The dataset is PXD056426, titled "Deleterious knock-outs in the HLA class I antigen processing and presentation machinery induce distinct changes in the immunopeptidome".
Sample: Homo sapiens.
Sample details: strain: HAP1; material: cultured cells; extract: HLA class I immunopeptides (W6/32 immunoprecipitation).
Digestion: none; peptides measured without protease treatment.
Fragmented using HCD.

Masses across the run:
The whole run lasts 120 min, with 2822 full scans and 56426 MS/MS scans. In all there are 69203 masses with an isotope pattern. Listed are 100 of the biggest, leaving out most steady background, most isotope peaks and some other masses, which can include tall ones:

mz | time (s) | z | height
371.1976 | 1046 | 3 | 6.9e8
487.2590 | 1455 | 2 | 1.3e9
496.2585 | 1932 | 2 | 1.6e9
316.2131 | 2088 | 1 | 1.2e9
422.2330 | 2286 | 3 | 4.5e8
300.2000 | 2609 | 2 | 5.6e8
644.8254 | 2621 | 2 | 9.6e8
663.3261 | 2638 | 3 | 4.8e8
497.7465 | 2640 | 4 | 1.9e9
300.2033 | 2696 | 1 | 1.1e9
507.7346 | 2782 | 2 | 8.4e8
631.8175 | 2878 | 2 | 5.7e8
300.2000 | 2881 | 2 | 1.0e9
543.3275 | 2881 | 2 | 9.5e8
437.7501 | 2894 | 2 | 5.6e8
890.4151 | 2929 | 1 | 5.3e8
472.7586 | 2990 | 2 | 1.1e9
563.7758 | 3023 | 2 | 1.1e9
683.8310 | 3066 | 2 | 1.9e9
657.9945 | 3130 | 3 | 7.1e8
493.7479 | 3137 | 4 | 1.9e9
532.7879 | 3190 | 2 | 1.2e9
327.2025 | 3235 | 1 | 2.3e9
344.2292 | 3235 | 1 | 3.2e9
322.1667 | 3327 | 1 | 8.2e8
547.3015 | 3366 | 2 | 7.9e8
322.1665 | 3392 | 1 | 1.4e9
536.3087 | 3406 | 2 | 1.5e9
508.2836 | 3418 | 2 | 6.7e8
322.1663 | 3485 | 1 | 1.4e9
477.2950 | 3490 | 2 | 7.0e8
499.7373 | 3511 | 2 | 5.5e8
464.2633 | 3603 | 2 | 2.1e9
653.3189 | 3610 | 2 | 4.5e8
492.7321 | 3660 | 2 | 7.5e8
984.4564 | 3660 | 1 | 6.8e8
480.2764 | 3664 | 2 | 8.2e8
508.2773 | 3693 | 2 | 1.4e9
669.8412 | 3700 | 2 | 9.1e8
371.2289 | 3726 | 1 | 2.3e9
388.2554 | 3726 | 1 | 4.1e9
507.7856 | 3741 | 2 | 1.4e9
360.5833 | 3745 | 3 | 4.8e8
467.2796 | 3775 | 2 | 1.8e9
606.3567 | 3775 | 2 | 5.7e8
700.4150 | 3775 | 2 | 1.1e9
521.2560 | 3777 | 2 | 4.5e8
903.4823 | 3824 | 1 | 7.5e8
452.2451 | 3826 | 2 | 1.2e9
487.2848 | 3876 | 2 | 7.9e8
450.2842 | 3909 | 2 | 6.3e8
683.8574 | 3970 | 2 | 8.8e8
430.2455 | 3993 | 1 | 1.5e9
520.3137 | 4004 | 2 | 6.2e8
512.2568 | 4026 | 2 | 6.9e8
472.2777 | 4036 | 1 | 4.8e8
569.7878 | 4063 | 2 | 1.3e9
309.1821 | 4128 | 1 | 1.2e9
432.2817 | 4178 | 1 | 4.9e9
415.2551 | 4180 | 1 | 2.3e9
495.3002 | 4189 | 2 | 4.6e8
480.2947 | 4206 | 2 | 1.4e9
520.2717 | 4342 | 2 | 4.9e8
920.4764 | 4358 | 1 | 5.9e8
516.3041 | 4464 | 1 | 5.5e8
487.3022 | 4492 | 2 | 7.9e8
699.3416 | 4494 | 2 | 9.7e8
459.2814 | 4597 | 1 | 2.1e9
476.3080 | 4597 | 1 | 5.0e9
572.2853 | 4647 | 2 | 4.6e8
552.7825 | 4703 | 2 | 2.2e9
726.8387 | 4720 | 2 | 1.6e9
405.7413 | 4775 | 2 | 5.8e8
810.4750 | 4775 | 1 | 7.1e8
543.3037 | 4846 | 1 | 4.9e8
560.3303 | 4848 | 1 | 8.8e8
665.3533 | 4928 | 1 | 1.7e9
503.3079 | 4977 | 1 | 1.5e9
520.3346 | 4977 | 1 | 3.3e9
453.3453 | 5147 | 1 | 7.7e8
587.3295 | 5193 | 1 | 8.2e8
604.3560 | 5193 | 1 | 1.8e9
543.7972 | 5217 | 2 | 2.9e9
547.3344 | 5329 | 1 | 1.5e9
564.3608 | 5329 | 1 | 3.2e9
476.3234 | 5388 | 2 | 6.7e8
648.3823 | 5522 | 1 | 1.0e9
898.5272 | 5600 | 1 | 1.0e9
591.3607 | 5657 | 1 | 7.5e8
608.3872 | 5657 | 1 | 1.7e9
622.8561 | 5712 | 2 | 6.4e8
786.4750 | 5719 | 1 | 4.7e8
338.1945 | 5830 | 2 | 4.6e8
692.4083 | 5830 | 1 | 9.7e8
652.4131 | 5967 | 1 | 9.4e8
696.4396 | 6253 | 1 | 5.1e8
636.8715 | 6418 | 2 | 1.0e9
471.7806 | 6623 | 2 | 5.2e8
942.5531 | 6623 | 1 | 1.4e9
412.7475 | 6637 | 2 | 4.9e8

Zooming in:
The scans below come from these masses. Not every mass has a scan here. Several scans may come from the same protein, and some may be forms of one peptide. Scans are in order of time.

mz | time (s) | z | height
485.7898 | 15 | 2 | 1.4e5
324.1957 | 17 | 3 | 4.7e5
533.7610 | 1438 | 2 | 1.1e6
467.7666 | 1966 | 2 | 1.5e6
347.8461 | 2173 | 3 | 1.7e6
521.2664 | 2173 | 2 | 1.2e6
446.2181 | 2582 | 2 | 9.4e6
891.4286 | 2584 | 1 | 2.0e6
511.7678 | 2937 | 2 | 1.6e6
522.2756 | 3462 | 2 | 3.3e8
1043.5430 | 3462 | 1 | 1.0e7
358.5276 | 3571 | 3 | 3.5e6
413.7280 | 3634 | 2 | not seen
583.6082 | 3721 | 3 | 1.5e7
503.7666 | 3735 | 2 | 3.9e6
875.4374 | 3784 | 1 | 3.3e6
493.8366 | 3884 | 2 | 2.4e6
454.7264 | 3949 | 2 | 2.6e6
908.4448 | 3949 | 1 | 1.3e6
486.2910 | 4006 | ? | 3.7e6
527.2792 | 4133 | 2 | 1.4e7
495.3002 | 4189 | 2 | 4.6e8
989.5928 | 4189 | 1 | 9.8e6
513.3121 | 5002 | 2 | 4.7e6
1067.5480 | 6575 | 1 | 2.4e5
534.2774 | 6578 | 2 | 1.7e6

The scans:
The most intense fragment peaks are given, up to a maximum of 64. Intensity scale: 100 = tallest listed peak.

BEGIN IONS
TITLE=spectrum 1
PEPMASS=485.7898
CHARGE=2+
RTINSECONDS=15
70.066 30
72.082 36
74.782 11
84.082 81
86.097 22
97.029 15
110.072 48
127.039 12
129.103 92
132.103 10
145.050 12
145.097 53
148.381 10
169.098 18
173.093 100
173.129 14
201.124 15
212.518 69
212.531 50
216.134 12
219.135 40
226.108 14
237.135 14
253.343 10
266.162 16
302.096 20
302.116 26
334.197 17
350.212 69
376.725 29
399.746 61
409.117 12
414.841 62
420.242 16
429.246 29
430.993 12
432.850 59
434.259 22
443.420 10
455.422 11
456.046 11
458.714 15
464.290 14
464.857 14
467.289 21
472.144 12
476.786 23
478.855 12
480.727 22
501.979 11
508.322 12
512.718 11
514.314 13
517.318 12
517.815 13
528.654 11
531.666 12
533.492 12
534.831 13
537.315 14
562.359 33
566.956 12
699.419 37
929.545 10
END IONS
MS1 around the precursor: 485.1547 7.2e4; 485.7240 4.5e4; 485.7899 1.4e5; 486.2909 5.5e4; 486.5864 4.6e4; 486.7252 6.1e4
Rank 1: TAVHKSKSL
Est. probability: 99%
Matched peaks:
173.093	b2
84.082	imm. K-NH3
350.212	y6^2
399.746	y7^2
145.097	a2
110.072	imm. H
219.135	y2
699.419	y6
72.082	imm. V
562.359	y5
376.725	b7^2
476.786	precursor-H2O^2
86.097	imm. L/I
434.259	y4
420.242	b8^2
201.124	y2-H2O
537.315	b5
132.103	y1

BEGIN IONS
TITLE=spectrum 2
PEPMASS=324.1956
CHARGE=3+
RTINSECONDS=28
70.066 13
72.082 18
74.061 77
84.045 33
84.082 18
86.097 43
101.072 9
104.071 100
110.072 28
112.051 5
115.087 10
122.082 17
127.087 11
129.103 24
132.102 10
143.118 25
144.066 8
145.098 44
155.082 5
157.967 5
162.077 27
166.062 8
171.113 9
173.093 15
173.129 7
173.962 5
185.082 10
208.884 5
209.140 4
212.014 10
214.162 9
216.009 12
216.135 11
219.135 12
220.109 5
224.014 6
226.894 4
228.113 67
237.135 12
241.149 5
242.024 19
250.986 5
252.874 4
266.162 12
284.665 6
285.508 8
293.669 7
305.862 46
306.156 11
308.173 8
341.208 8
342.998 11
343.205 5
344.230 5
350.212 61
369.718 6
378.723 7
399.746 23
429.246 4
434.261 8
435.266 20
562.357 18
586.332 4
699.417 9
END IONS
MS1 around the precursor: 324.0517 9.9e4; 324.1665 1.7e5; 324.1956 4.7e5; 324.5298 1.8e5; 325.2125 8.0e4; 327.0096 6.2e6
Same neutral mass as scan 1, in a different charge state and at about the same time. The peaks in common include scan 1's b2, y1, y2, y4, y5, y6, y6^2 and y7^2.
Rank 1: TAVHKSKSL
Est. probability: 99%
Matched peaks:
74.061	a1
350.212	y6^2
145.098	a2
86.097	imm. L/I
110.072	imm. H
399.746	y7^2
435.266	y8^2
84.082	imm. K-NH3
562.357	y5
72.082	imm. V
173.093	b2
219.135	y2
132.102	y1
699.417	y6
341.208	y6-H2O^2
308.173	int(AVH)
434.261	y4
155.082	b2-H2O
344.230	int(KSK)

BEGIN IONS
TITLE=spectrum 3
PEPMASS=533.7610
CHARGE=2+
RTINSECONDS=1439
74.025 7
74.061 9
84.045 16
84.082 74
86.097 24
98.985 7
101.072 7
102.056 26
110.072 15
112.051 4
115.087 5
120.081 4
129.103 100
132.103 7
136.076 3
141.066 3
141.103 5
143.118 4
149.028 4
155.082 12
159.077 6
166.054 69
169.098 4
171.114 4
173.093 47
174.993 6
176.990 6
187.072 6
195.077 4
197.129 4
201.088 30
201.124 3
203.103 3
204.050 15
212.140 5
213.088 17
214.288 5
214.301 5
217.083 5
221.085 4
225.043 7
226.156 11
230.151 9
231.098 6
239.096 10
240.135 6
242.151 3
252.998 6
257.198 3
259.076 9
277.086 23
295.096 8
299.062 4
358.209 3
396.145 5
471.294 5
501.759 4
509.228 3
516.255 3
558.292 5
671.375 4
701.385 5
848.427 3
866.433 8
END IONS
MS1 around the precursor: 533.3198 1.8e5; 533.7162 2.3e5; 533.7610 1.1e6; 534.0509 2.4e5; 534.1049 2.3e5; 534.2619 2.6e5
Rank 1: AETKQLTEM(ox)
Est. probability: 99%
Matched peaks:
84.082	imm. K-NH3
166.054	y1
173.093	a2
201.088	b2
102.056	imm. E
86.097	imm. L/I
277.086	y2-H2O
84.045	imm. E-H2O
74.061	imm. T
866.433	y7
295.096	y2
101.072	imm. Q
231.098	y2-CH4SO
471.294	int(TKQL)
558.292	b5
396.145	y3
701.385	y6-CH4SO
671.375	b6
501.759	precursor-CH4SO^2
848.427	y7-H2O
509.228	y4
358.209	int(TKQ)

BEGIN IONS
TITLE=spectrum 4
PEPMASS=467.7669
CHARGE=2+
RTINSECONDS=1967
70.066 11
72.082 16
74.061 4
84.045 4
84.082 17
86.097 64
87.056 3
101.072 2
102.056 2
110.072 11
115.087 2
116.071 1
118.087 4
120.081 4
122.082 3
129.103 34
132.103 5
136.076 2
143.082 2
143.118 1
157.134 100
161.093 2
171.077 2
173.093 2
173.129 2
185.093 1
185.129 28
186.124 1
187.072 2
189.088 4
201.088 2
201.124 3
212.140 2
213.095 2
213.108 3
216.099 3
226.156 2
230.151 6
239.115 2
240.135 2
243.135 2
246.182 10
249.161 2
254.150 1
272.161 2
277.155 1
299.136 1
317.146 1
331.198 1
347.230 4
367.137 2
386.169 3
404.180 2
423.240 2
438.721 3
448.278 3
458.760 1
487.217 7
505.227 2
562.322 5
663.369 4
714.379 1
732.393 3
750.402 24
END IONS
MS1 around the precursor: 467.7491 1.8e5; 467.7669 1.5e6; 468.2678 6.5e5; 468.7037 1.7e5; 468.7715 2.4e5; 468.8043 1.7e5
Rank 1: ALSTNTTKV
Est. probability: 99%
Matched peaks:
157.134	a2
86.097	imm. L/I
185.129	b2
750.402	y7
84.082	imm. K-NH3
72.082	imm. V
246.182	y2
230.151	int(TK)
562.322	y5
347.230	y3
189.088	int(ST)
118.087	y1
663.369	y6
74.061	imm. T
216.099	int(TN)
87.056	imm. N
448.278	y4
732.393	y7-H2O
201.124	int(LS)
404.180	int(STNT)
272.161	b3
171.077	int(ST-H2O)
212.140	int(TK-H2O)
423.240	y8-H2O^2
161.093	int(ST-CO)
173.129	int(LS-CO)
254.150	b3-H2O
458.760	precursor-H2O^2
331.198	int(TTK)
317.146	int(TNT)
299.136	int(TNT-H2O)

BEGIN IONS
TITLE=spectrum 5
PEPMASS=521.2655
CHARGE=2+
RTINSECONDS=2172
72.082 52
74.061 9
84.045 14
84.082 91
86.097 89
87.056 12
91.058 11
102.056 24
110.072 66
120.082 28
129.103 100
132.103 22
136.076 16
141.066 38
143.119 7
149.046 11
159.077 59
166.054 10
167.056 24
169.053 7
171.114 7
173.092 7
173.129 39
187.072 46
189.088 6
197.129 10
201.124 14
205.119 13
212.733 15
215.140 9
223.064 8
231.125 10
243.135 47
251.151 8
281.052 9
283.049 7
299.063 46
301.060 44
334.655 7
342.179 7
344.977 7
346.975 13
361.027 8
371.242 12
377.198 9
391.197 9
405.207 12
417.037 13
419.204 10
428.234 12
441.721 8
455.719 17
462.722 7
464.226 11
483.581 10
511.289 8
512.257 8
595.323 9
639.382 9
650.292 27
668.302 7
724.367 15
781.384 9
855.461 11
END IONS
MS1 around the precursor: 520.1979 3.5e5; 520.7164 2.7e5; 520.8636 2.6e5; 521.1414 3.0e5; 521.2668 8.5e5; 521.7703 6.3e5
Rank 1: GESEKHLEL
Est. probability: 99%
Matched peaks:
84.082	imm. K-NH3
86.097	imm. L/I
110.072	imm. H
159.077	a2
243.135	y2-H2O
187.072	b2
650.292	b6-H2O
102.056	imm. E
132.103	y1
455.719	b8^2
84.045	imm. E-H2O
428.234	y7^2
855.461	y7
391.197	b7^2
781.384	b7
639.382	y5
512.257	precursor-H2O^2
511.289	y4
334.655	b6^2
668.302	b6

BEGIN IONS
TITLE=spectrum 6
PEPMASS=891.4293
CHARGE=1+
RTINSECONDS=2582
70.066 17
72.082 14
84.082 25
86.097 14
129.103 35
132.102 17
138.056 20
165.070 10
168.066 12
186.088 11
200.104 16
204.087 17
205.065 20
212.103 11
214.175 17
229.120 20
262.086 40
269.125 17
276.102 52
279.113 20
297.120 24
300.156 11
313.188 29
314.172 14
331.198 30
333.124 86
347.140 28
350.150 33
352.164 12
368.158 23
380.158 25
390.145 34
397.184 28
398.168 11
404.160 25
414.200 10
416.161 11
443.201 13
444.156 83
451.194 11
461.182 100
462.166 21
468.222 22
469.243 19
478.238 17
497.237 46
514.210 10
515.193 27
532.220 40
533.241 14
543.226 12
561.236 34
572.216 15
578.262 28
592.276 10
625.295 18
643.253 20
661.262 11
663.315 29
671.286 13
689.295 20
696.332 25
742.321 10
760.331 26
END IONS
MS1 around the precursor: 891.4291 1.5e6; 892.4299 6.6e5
Rank 1: VEAGGM(ox)QAL
Est. probability: 99%
Matched peaks:
497.237	b6-CH4SO
561.236	b6
331.198	y3
313.188	y3-H2O
663.315	y7
760.331	b8
696.332	b8-CH4SO
229.120	b2
689.295	b7
625.295	b7-CH4SO
132.102	y1
478.238	y4
533.241	a6
72.082	imm. V
86.097	imm. L/I
671.286	b7-H2O
543.226	b6-H2O
300.156	b3
414.200	b5
592.276	y6
742.321	b8-H2O

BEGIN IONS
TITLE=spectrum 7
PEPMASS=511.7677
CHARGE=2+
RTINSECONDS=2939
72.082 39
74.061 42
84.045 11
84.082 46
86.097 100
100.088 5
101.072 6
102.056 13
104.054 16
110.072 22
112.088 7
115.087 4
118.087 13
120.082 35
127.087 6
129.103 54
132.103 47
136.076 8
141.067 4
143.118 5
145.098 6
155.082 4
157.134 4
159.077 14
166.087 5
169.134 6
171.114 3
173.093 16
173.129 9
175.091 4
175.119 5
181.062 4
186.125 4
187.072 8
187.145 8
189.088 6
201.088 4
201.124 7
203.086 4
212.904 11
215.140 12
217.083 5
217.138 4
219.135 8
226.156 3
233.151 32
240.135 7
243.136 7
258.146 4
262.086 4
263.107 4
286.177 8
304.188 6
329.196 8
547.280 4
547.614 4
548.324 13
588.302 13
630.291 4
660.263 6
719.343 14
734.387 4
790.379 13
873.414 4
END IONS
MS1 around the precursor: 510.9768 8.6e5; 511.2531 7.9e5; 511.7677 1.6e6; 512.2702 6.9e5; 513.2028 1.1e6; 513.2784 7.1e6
Rank 1: KETASAMATL
Est. probability: 99%
Matched peaks:
86.097	imm. L/I
132.103	y1
84.082	imm. K-NH3
74.061	imm. T
233.151	y2
104.054	imm. M
719.343	b7
790.379	b8
588.302	b6
102.056	imm. E
215.140	y2-H2O
84.045	imm. E-H2O
286.177	y3-H2O
240.135	b2-H2O
304.188	y3
873.414	b9-H2O
258.146	b2

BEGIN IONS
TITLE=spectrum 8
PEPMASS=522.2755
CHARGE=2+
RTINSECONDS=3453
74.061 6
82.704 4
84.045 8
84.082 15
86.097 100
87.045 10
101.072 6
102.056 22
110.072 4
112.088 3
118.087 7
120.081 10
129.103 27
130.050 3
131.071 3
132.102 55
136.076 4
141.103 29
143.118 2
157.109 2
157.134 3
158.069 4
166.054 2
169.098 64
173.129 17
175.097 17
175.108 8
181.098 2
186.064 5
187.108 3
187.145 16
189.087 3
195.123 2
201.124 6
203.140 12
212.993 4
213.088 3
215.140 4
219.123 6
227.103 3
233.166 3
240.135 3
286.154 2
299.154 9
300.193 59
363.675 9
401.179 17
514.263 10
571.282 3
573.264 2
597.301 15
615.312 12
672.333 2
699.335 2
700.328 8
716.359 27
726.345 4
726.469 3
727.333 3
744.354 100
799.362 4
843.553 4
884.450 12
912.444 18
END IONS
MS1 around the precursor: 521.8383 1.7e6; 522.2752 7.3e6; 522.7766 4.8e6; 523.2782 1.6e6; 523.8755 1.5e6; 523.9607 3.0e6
Rank 1: REDITEPAI
Est. probability: 99%
Matched peaks:
744.354	b6
86.097	imm. L/I
169.098	int(PA)
300.193	y3
132.102	y1
141.103	int(PA-CO)
716.359	a6
102.056	imm. E
912.444	b8
401.179	b3
187.145	int(IT-CO)
597.301	b5-H2O
203.140	y2
615.312	b5
884.450	a8
514.263	b4
363.675	b6-H2O^2
299.154	b5-H2O^2
84.045	imm. E-H2O
74.061	imm. T
215.140	int(IT)
726.345	b6-H2O
227.103	int(EP)
727.333	b6-NH3
112.088	imm. R-NH3
286.154	b2

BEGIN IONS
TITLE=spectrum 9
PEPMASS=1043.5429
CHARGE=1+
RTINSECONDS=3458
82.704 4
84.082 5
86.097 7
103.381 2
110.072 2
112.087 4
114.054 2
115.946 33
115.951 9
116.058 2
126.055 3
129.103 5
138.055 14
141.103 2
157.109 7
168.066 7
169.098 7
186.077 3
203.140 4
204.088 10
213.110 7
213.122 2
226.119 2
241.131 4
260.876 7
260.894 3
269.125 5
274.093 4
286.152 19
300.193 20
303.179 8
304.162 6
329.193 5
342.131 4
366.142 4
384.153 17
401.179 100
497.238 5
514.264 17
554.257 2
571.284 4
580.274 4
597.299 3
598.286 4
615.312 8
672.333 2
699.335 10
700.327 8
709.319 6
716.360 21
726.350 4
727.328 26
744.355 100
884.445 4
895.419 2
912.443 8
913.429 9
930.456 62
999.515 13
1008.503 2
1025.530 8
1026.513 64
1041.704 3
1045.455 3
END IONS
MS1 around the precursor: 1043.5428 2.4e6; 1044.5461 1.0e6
The same neutral mass as scan 8, in a different charge state and at about the same time. The peaks in common include scan 8's b2, b3, b4, b5, b6, b8, y2 and y3.
Rank 1: REDITEPAI
Est. probability: 99%
Matched peaks:
744.355	b6
401.179	b3
1026.513	precursor-NH3
727.328	b6-NH3
716.360	a6
300.193	y3
286.152	b2
514.264	b4
615.312	b5
1025.530	precursor-H2O
912.443	b8
86.097	imm. L/I
169.098	int(PA)
497.238	b4-NH3
884.445	a8
726.350	b6-H2O
598.286	b5-NH3
112.087	imm. R-NH3
203.140	y2
597.299	b5-H2O
895.419	b8-NH3
141.103	int(PA-CO)

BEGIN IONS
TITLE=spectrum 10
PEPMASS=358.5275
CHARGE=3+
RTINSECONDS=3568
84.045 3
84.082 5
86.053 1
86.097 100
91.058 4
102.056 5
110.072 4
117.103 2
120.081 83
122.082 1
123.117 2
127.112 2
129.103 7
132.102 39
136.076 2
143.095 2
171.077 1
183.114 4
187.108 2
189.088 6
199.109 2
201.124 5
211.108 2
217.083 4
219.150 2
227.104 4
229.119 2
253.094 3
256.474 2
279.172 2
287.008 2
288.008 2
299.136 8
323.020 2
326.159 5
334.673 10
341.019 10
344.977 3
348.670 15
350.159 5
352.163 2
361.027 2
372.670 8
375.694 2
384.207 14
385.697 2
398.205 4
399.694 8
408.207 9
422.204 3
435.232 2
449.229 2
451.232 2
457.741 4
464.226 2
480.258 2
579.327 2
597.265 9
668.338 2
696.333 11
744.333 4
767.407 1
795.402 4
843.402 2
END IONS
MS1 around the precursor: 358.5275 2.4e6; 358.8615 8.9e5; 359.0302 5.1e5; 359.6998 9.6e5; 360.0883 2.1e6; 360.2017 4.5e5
Rank 1: SEKHDVVFL
Est. probability: 99%
Matched peaks:
86.097	imm. L/I
120.081	imm. F
132.102	y1
348.670	b6^2
696.333	b6
597.265	b5
299.136	b5^2
189.088	a2
102.056	imm. E
84.082	imm. K-NH3
217.083	b2
795.402	b7
398.205	b7^2
110.072	imm. H
253.094	int(HD)
84.045	imm. E-H2O
480.258	int(KHDV)
352.163	int(HDV)
279.172	y2
464.226	b4-H2O
451.232	int(HDVV)
668.338	a6
767.407	a7

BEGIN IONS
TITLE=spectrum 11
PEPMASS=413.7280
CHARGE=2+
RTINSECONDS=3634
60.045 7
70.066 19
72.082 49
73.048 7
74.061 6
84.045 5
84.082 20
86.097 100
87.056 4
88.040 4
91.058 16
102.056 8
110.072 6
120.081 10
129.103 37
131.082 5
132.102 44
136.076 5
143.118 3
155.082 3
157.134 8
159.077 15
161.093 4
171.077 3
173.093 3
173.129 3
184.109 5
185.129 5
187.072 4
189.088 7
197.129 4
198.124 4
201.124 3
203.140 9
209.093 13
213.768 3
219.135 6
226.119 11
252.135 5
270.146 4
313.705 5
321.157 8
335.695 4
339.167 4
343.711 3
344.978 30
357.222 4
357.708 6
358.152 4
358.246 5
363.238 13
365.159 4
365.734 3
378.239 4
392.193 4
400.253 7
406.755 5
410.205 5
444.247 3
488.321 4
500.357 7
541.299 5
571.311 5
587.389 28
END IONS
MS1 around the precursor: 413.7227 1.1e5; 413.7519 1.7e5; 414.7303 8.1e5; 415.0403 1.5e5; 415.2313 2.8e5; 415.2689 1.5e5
Rank 1: unassigned

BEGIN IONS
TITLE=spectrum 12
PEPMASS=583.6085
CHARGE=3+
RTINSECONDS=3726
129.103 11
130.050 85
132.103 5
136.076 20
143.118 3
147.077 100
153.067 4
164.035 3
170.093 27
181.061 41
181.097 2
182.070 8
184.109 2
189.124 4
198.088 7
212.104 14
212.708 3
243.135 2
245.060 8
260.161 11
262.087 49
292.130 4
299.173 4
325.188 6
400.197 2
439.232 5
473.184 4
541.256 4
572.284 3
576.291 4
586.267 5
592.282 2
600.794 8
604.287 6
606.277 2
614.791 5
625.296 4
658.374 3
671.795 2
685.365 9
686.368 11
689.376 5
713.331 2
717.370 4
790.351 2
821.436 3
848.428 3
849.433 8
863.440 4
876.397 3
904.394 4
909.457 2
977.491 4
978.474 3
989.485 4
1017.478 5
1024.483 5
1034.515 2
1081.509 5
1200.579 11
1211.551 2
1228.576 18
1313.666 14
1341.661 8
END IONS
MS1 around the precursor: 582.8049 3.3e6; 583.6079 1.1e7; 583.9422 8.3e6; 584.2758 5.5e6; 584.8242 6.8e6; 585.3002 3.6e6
Rank 1: no confident match

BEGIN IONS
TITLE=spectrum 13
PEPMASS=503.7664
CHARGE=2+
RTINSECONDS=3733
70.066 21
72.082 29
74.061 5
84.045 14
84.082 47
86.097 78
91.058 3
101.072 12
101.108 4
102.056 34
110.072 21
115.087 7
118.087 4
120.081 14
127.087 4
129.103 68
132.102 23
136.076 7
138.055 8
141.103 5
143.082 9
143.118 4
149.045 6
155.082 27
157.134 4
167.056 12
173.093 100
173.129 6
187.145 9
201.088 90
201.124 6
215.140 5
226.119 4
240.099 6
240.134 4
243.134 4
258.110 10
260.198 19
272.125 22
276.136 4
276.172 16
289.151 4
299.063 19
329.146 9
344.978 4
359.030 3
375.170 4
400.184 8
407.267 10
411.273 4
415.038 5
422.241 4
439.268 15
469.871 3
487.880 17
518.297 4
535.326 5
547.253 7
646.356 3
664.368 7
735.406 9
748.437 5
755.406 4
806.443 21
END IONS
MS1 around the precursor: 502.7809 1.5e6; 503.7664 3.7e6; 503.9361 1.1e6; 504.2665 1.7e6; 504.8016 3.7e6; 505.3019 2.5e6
Rank 1: AEAAEQFKL
Est. probability: 99%
Matched peaks:
173.093	a2
201.088	b2
86.097	imm. L/I
84.082	imm. K-NH3
102.056	imm. E
132.102	y1
272.125	b3
806.443	y7
260.198	y2
276.172	int(FK)
84.045	imm. E-H2O
120.081	imm. F
101.072	imm. Q
258.110	int(EQ)
407.267	y3
143.082	int(AA)
329.146	int(AEQ)
735.406	y6
400.184	int(AAEQ)
664.368	y5
115.087	int(AA-CO)
240.099	int(EQ-H2O)
535.326	y4
518.297	y4-NH3
101.108	imm. K
276.136	int(QF)
646.356	y5-H2O

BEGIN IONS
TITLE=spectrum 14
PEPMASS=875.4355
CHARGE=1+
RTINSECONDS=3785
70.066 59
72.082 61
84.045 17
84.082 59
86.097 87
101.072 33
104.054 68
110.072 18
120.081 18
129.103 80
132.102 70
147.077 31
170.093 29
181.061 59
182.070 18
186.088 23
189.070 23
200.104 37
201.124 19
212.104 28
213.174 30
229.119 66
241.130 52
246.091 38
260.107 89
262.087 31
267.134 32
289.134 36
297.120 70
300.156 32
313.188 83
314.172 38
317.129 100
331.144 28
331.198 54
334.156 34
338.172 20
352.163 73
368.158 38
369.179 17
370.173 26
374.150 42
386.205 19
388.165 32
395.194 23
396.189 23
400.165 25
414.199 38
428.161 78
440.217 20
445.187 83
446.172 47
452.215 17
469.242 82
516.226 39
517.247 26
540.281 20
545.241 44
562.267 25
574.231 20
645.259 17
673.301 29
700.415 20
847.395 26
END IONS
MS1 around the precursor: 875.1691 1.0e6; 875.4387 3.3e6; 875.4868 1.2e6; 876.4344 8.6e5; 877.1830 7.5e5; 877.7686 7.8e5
Against scan 6, the neutral mass is about 15.99 Da lighter. Shared peaks include scan 6's b2, b3, b5, y1 and y3. Moved by the same mass: that scan's b6 to 545.241, b7 to 673.301.
Rank 1: VEAGGMQAL
Est. probability: 99%
Matched peaks:
317.129	int(GMQ)
86.097	imm. L/I
313.188	y3-H2O
132.102	y1
104.054	imm. M
229.119	b2
72.082	imm. V
331.198	y3
545.241	b6
374.150	int(GGMQ)
246.091	int(GGM)
414.199	b5
101.072	imm. Q
300.156	b3
388.165	int(GMQA)
673.301	b7
331.144	int(MQA)
517.247	a6
186.088	int(AGG)
396.189	b5-H2O
201.124	a2
386.205	a5
84.045	imm. E-H2O

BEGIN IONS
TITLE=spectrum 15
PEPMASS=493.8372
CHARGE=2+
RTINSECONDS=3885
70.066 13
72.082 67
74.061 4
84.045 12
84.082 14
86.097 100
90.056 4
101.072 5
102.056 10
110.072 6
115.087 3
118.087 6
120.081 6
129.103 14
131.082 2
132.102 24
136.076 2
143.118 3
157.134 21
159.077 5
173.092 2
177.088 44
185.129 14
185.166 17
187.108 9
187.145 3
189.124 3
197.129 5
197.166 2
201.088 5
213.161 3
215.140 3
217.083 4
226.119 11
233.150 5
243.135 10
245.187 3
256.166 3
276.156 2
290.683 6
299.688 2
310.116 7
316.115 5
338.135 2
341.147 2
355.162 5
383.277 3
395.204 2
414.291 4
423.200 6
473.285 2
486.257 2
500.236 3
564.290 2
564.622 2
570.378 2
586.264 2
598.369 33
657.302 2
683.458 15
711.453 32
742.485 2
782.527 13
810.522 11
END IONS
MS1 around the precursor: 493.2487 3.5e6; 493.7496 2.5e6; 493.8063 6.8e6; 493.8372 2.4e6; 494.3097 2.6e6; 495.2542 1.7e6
Rank 1: KLSKIATLL
Est. probability: 35%
Matched peaks:
86.097	imm. L/I
132.102	y1
84.082	imm. K-NH3
74.061	imm. T
245.187	y2
742.485	b7

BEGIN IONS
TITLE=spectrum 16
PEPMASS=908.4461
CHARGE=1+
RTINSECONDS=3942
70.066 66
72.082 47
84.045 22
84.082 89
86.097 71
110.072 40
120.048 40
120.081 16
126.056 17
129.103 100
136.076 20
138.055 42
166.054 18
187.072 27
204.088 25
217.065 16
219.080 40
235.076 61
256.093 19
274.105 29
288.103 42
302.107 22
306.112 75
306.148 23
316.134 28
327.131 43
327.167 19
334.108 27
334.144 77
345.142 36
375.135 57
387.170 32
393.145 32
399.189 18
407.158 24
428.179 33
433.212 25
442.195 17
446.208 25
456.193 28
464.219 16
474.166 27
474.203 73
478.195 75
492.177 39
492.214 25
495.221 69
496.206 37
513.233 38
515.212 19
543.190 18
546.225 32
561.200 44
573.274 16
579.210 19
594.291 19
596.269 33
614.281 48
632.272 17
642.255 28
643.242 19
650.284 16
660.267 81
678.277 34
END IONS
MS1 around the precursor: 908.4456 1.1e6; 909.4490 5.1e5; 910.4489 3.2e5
Rank 1: GESAM(ox)SVVL
Est. probability: 99%
Matched peaks:
660.267	b7-H2O
334.144	int(M(ox)SV)
306.112	int(SAM(ox))
86.097	imm. L/I
614.281	b7-CH4SO
72.082	imm. V
561.200	b6-H2O
327.131	b4-H2O
288.103	int(SAM(ox)-H2O)
492.177	b5
345.142	b4
678.277	b7
428.179	b5-CH4SO
393.145	int(SAM(ox)S)
274.105	b3
316.134	int(M(ox)SV-H2O)
474.166	b5-H2O
187.072	b2
433.212	int(M(ox)SVV)
84.045	imm. E-H2O
579.210	b6
515.212	b6-CH4SO
650.284	a7

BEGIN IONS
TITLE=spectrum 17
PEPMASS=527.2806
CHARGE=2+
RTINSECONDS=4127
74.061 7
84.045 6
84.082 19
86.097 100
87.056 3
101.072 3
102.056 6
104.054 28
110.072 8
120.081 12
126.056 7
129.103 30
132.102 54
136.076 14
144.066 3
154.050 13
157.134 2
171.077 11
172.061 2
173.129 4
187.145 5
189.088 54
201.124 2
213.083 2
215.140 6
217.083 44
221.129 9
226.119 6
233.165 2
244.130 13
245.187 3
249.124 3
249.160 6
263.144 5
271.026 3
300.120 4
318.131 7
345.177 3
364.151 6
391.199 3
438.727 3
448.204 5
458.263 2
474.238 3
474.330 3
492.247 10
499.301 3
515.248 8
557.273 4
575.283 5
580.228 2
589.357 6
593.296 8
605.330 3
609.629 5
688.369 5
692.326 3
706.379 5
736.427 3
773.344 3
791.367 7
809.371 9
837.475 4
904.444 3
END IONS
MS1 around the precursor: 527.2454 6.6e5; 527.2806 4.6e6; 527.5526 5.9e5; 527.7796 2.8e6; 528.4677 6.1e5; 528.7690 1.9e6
Rank 1: SETFDKTIL
Est. probability: 99%
Matched peaks:
86.097	imm. L/I
132.102	y1
189.088	a2
217.083	b2
84.082	imm. K-NH3
244.130	int(DK)
120.081	imm. F
492.247	int(TFDK)
221.129	int(TF-CO)
809.371	b7
74.061	imm. T
318.131	b3
791.367	b7-H2O
364.151	int(TFD)
102.056	imm. E
589.357	y5
84.045	imm. E-H2O
215.140	int(TI)
187.145	int(TI-CO)
300.120	b3-H2O
837.475	y7
245.187	y2
391.199	int(FDK)
736.427	y6
249.124	int(TF)
345.177	int(DKT)
474.330	y4
904.444	b8-H2O
580.228	b5
458.263	int(DKTI)

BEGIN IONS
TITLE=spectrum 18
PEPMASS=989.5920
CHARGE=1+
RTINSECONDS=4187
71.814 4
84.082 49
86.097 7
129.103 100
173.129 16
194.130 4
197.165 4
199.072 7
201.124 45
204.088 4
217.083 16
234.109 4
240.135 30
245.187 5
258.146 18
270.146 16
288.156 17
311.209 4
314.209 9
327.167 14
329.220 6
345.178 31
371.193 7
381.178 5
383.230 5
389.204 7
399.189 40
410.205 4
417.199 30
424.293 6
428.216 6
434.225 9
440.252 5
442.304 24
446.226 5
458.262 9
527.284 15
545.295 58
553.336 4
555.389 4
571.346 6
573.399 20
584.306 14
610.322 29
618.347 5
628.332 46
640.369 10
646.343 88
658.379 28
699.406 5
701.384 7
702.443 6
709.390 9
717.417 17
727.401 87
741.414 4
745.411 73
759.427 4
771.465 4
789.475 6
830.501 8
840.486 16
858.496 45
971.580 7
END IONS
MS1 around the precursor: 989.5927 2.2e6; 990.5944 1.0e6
Rank 1: SLSEKTVLL
Est. probability: 99%
Matched peaks:
646.343	b6
727.401	b7-H2O
745.411	b7
545.295	b5
84.082	imm. K-NH3
628.332	b6-H2O
858.496	b8
201.124	b2
399.189	b4-H2O
345.178	int(SEK)
417.199	b4
240.135	int(EK-H2O)
442.304	int(KTVL)
573.399	y5
258.146	int(EK)
288.156	b3
717.417	a7
173.129	a2
840.486	b8-H2O
217.083	int(SE)
527.284	b5-H2O
327.167	int(SEK-H2O)
314.209	int(TVL)
458.262	int(LSEK)
830.501	a8
199.072	int(SE-H2O)
86.097	imm. L/I
971.580	precursor-H2O
389.204	a4
789.475	y7
702.443	y6
329.220	int(KTV)
446.226	int(SEKT)
618.347	a6
245.187	y2
555.389	y5-H2O
771.465	y7-H2O
311.209	int(KTV-H2O)

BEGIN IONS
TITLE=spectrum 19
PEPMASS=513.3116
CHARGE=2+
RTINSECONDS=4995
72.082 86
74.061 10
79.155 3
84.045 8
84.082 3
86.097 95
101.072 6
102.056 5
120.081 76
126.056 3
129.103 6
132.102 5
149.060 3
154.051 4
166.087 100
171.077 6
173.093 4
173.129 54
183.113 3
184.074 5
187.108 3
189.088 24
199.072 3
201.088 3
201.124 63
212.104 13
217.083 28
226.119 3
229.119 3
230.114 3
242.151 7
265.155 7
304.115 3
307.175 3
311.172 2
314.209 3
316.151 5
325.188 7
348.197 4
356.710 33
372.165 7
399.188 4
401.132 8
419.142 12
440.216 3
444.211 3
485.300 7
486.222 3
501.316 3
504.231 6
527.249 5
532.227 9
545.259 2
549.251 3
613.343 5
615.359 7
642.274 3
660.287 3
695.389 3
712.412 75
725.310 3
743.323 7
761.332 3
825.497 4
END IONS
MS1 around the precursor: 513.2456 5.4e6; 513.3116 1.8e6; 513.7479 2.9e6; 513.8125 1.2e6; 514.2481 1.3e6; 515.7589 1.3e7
Rank 1: SLIPNLRNV
Est. probability: 95%
Matched peaks:
86.097	imm. L/I
72.082	imm. V
712.412	y6
201.124	b2
173.129	a2
356.710	y6^2
212.104	int(PN)
325.188	int(IPN)
615.359	y5
825.497	y7
348.197	y6-NH3^2
501.316	y4
695.389	y6-NH3
314.209	b3
183.113	b2-H2O
Probable second peptide in the scan: SESDLQTVF, charge 2, m/z 513.25; its peaks: y1 166.087, b2 217.083, y2 265.155, b3 304.115, b4 419.142, b5 532.227, b6 660.287, b7 761.332

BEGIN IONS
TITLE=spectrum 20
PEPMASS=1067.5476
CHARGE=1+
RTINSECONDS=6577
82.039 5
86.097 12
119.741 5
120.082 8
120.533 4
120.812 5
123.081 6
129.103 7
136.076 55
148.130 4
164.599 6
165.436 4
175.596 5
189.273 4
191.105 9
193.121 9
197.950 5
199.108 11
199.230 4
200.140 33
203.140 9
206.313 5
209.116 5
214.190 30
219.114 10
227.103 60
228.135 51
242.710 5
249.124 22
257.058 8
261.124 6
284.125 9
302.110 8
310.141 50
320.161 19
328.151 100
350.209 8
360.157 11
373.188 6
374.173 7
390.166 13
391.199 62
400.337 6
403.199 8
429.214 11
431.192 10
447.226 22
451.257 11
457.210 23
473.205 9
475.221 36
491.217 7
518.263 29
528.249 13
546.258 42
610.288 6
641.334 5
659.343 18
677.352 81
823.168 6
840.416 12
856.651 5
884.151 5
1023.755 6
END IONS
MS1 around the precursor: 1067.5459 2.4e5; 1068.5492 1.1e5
Rank 1: NLYPETFAL
Est. probability: 99%
Matched peaks:
328.151	int(PET)
677.352	y6
391.199	b3
136.076	imm. Y
228.135	b2
310.141	int(PET-H2O)
546.258	int(PETFA)
475.221	int(PETF)
200.140	a2
320.161	int(TFA)
659.343	y6-H2O
390.166	int(YPE)
86.097	imm. L/I
840.416	y7
451.257	y4
203.140	y2
350.209	y3
120.082	imm. F
491.217	int(YPET)

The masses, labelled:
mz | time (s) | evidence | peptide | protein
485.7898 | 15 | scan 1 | TAVHKSKSL | SREBF1
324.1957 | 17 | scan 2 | TAVHKSKSL | SREBF1
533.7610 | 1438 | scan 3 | AETKQLTEM(ox) | BTF3
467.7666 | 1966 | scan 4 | ALSTNTTKV | GPI
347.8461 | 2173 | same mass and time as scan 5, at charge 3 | GESEKHLEL | ZCCHC2
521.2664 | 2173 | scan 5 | GESEKHLEL | ZCCHC2
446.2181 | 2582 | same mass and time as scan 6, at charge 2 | VEAGGM(ox)QAL | CTNNB1 (or a close relative)
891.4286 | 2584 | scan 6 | VEAGGM(ox)QAL | CTNNB1 (or a close relative)
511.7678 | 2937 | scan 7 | KETASAMATL | KDM5B
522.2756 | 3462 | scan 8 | REDITEPAI | CTNNB1
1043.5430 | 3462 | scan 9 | REDITEPAI | CTNNB1
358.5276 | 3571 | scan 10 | SEKHDVVFL | CLTC
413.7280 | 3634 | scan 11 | unknown | -
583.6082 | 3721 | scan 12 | unknown | -
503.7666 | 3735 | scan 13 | AEAAEQFKL | DNAJC21
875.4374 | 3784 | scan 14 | VEAGGMQAL | CTNNB1 (or a close relative)
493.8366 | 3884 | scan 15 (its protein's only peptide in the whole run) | KLSKIATLL (only a guess) | BHLHE22 (or a close relative), if the peptide is right (rests on one peptide)
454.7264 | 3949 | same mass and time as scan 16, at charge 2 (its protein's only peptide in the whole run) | GESAM(ox)SVVL | SCFD2 (rests on one peptide)
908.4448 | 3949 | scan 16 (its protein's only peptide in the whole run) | GESAM(ox)SVVL | SCFD2 (rests on one peptide)
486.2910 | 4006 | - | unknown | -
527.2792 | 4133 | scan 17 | SETFDKTIL | ZCCHC2
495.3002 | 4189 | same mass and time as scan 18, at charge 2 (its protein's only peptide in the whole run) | SLSEKTVLL | CD59 (rests on one peptide)
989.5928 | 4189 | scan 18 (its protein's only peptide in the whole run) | SLSEKTVLL | CD59 (rests on one peptide)
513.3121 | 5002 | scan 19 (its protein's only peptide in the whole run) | SLIPNLRNV | LDLR (rests on one peptide)
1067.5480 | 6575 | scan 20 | NLYPETFAL | CCNI
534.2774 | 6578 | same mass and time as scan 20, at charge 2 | NLYPETFAL | CCNI

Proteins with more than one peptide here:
- Scans 5 and 17: 2 peptides of Zinc finger CCHC domain-containing protein 2 (ZCCHC2, Q9C0B9). These scans cover residues 407-415 and 780-788 of its 1178 residues.
- Scans 6, 8, 9 and 14: 2 peptides of Catenin beta-1 (CTNNB1, P35222). These scans cover residues 358-366 and 457-465 of its 781 residues. 1 of the peptides could also come from a close relative.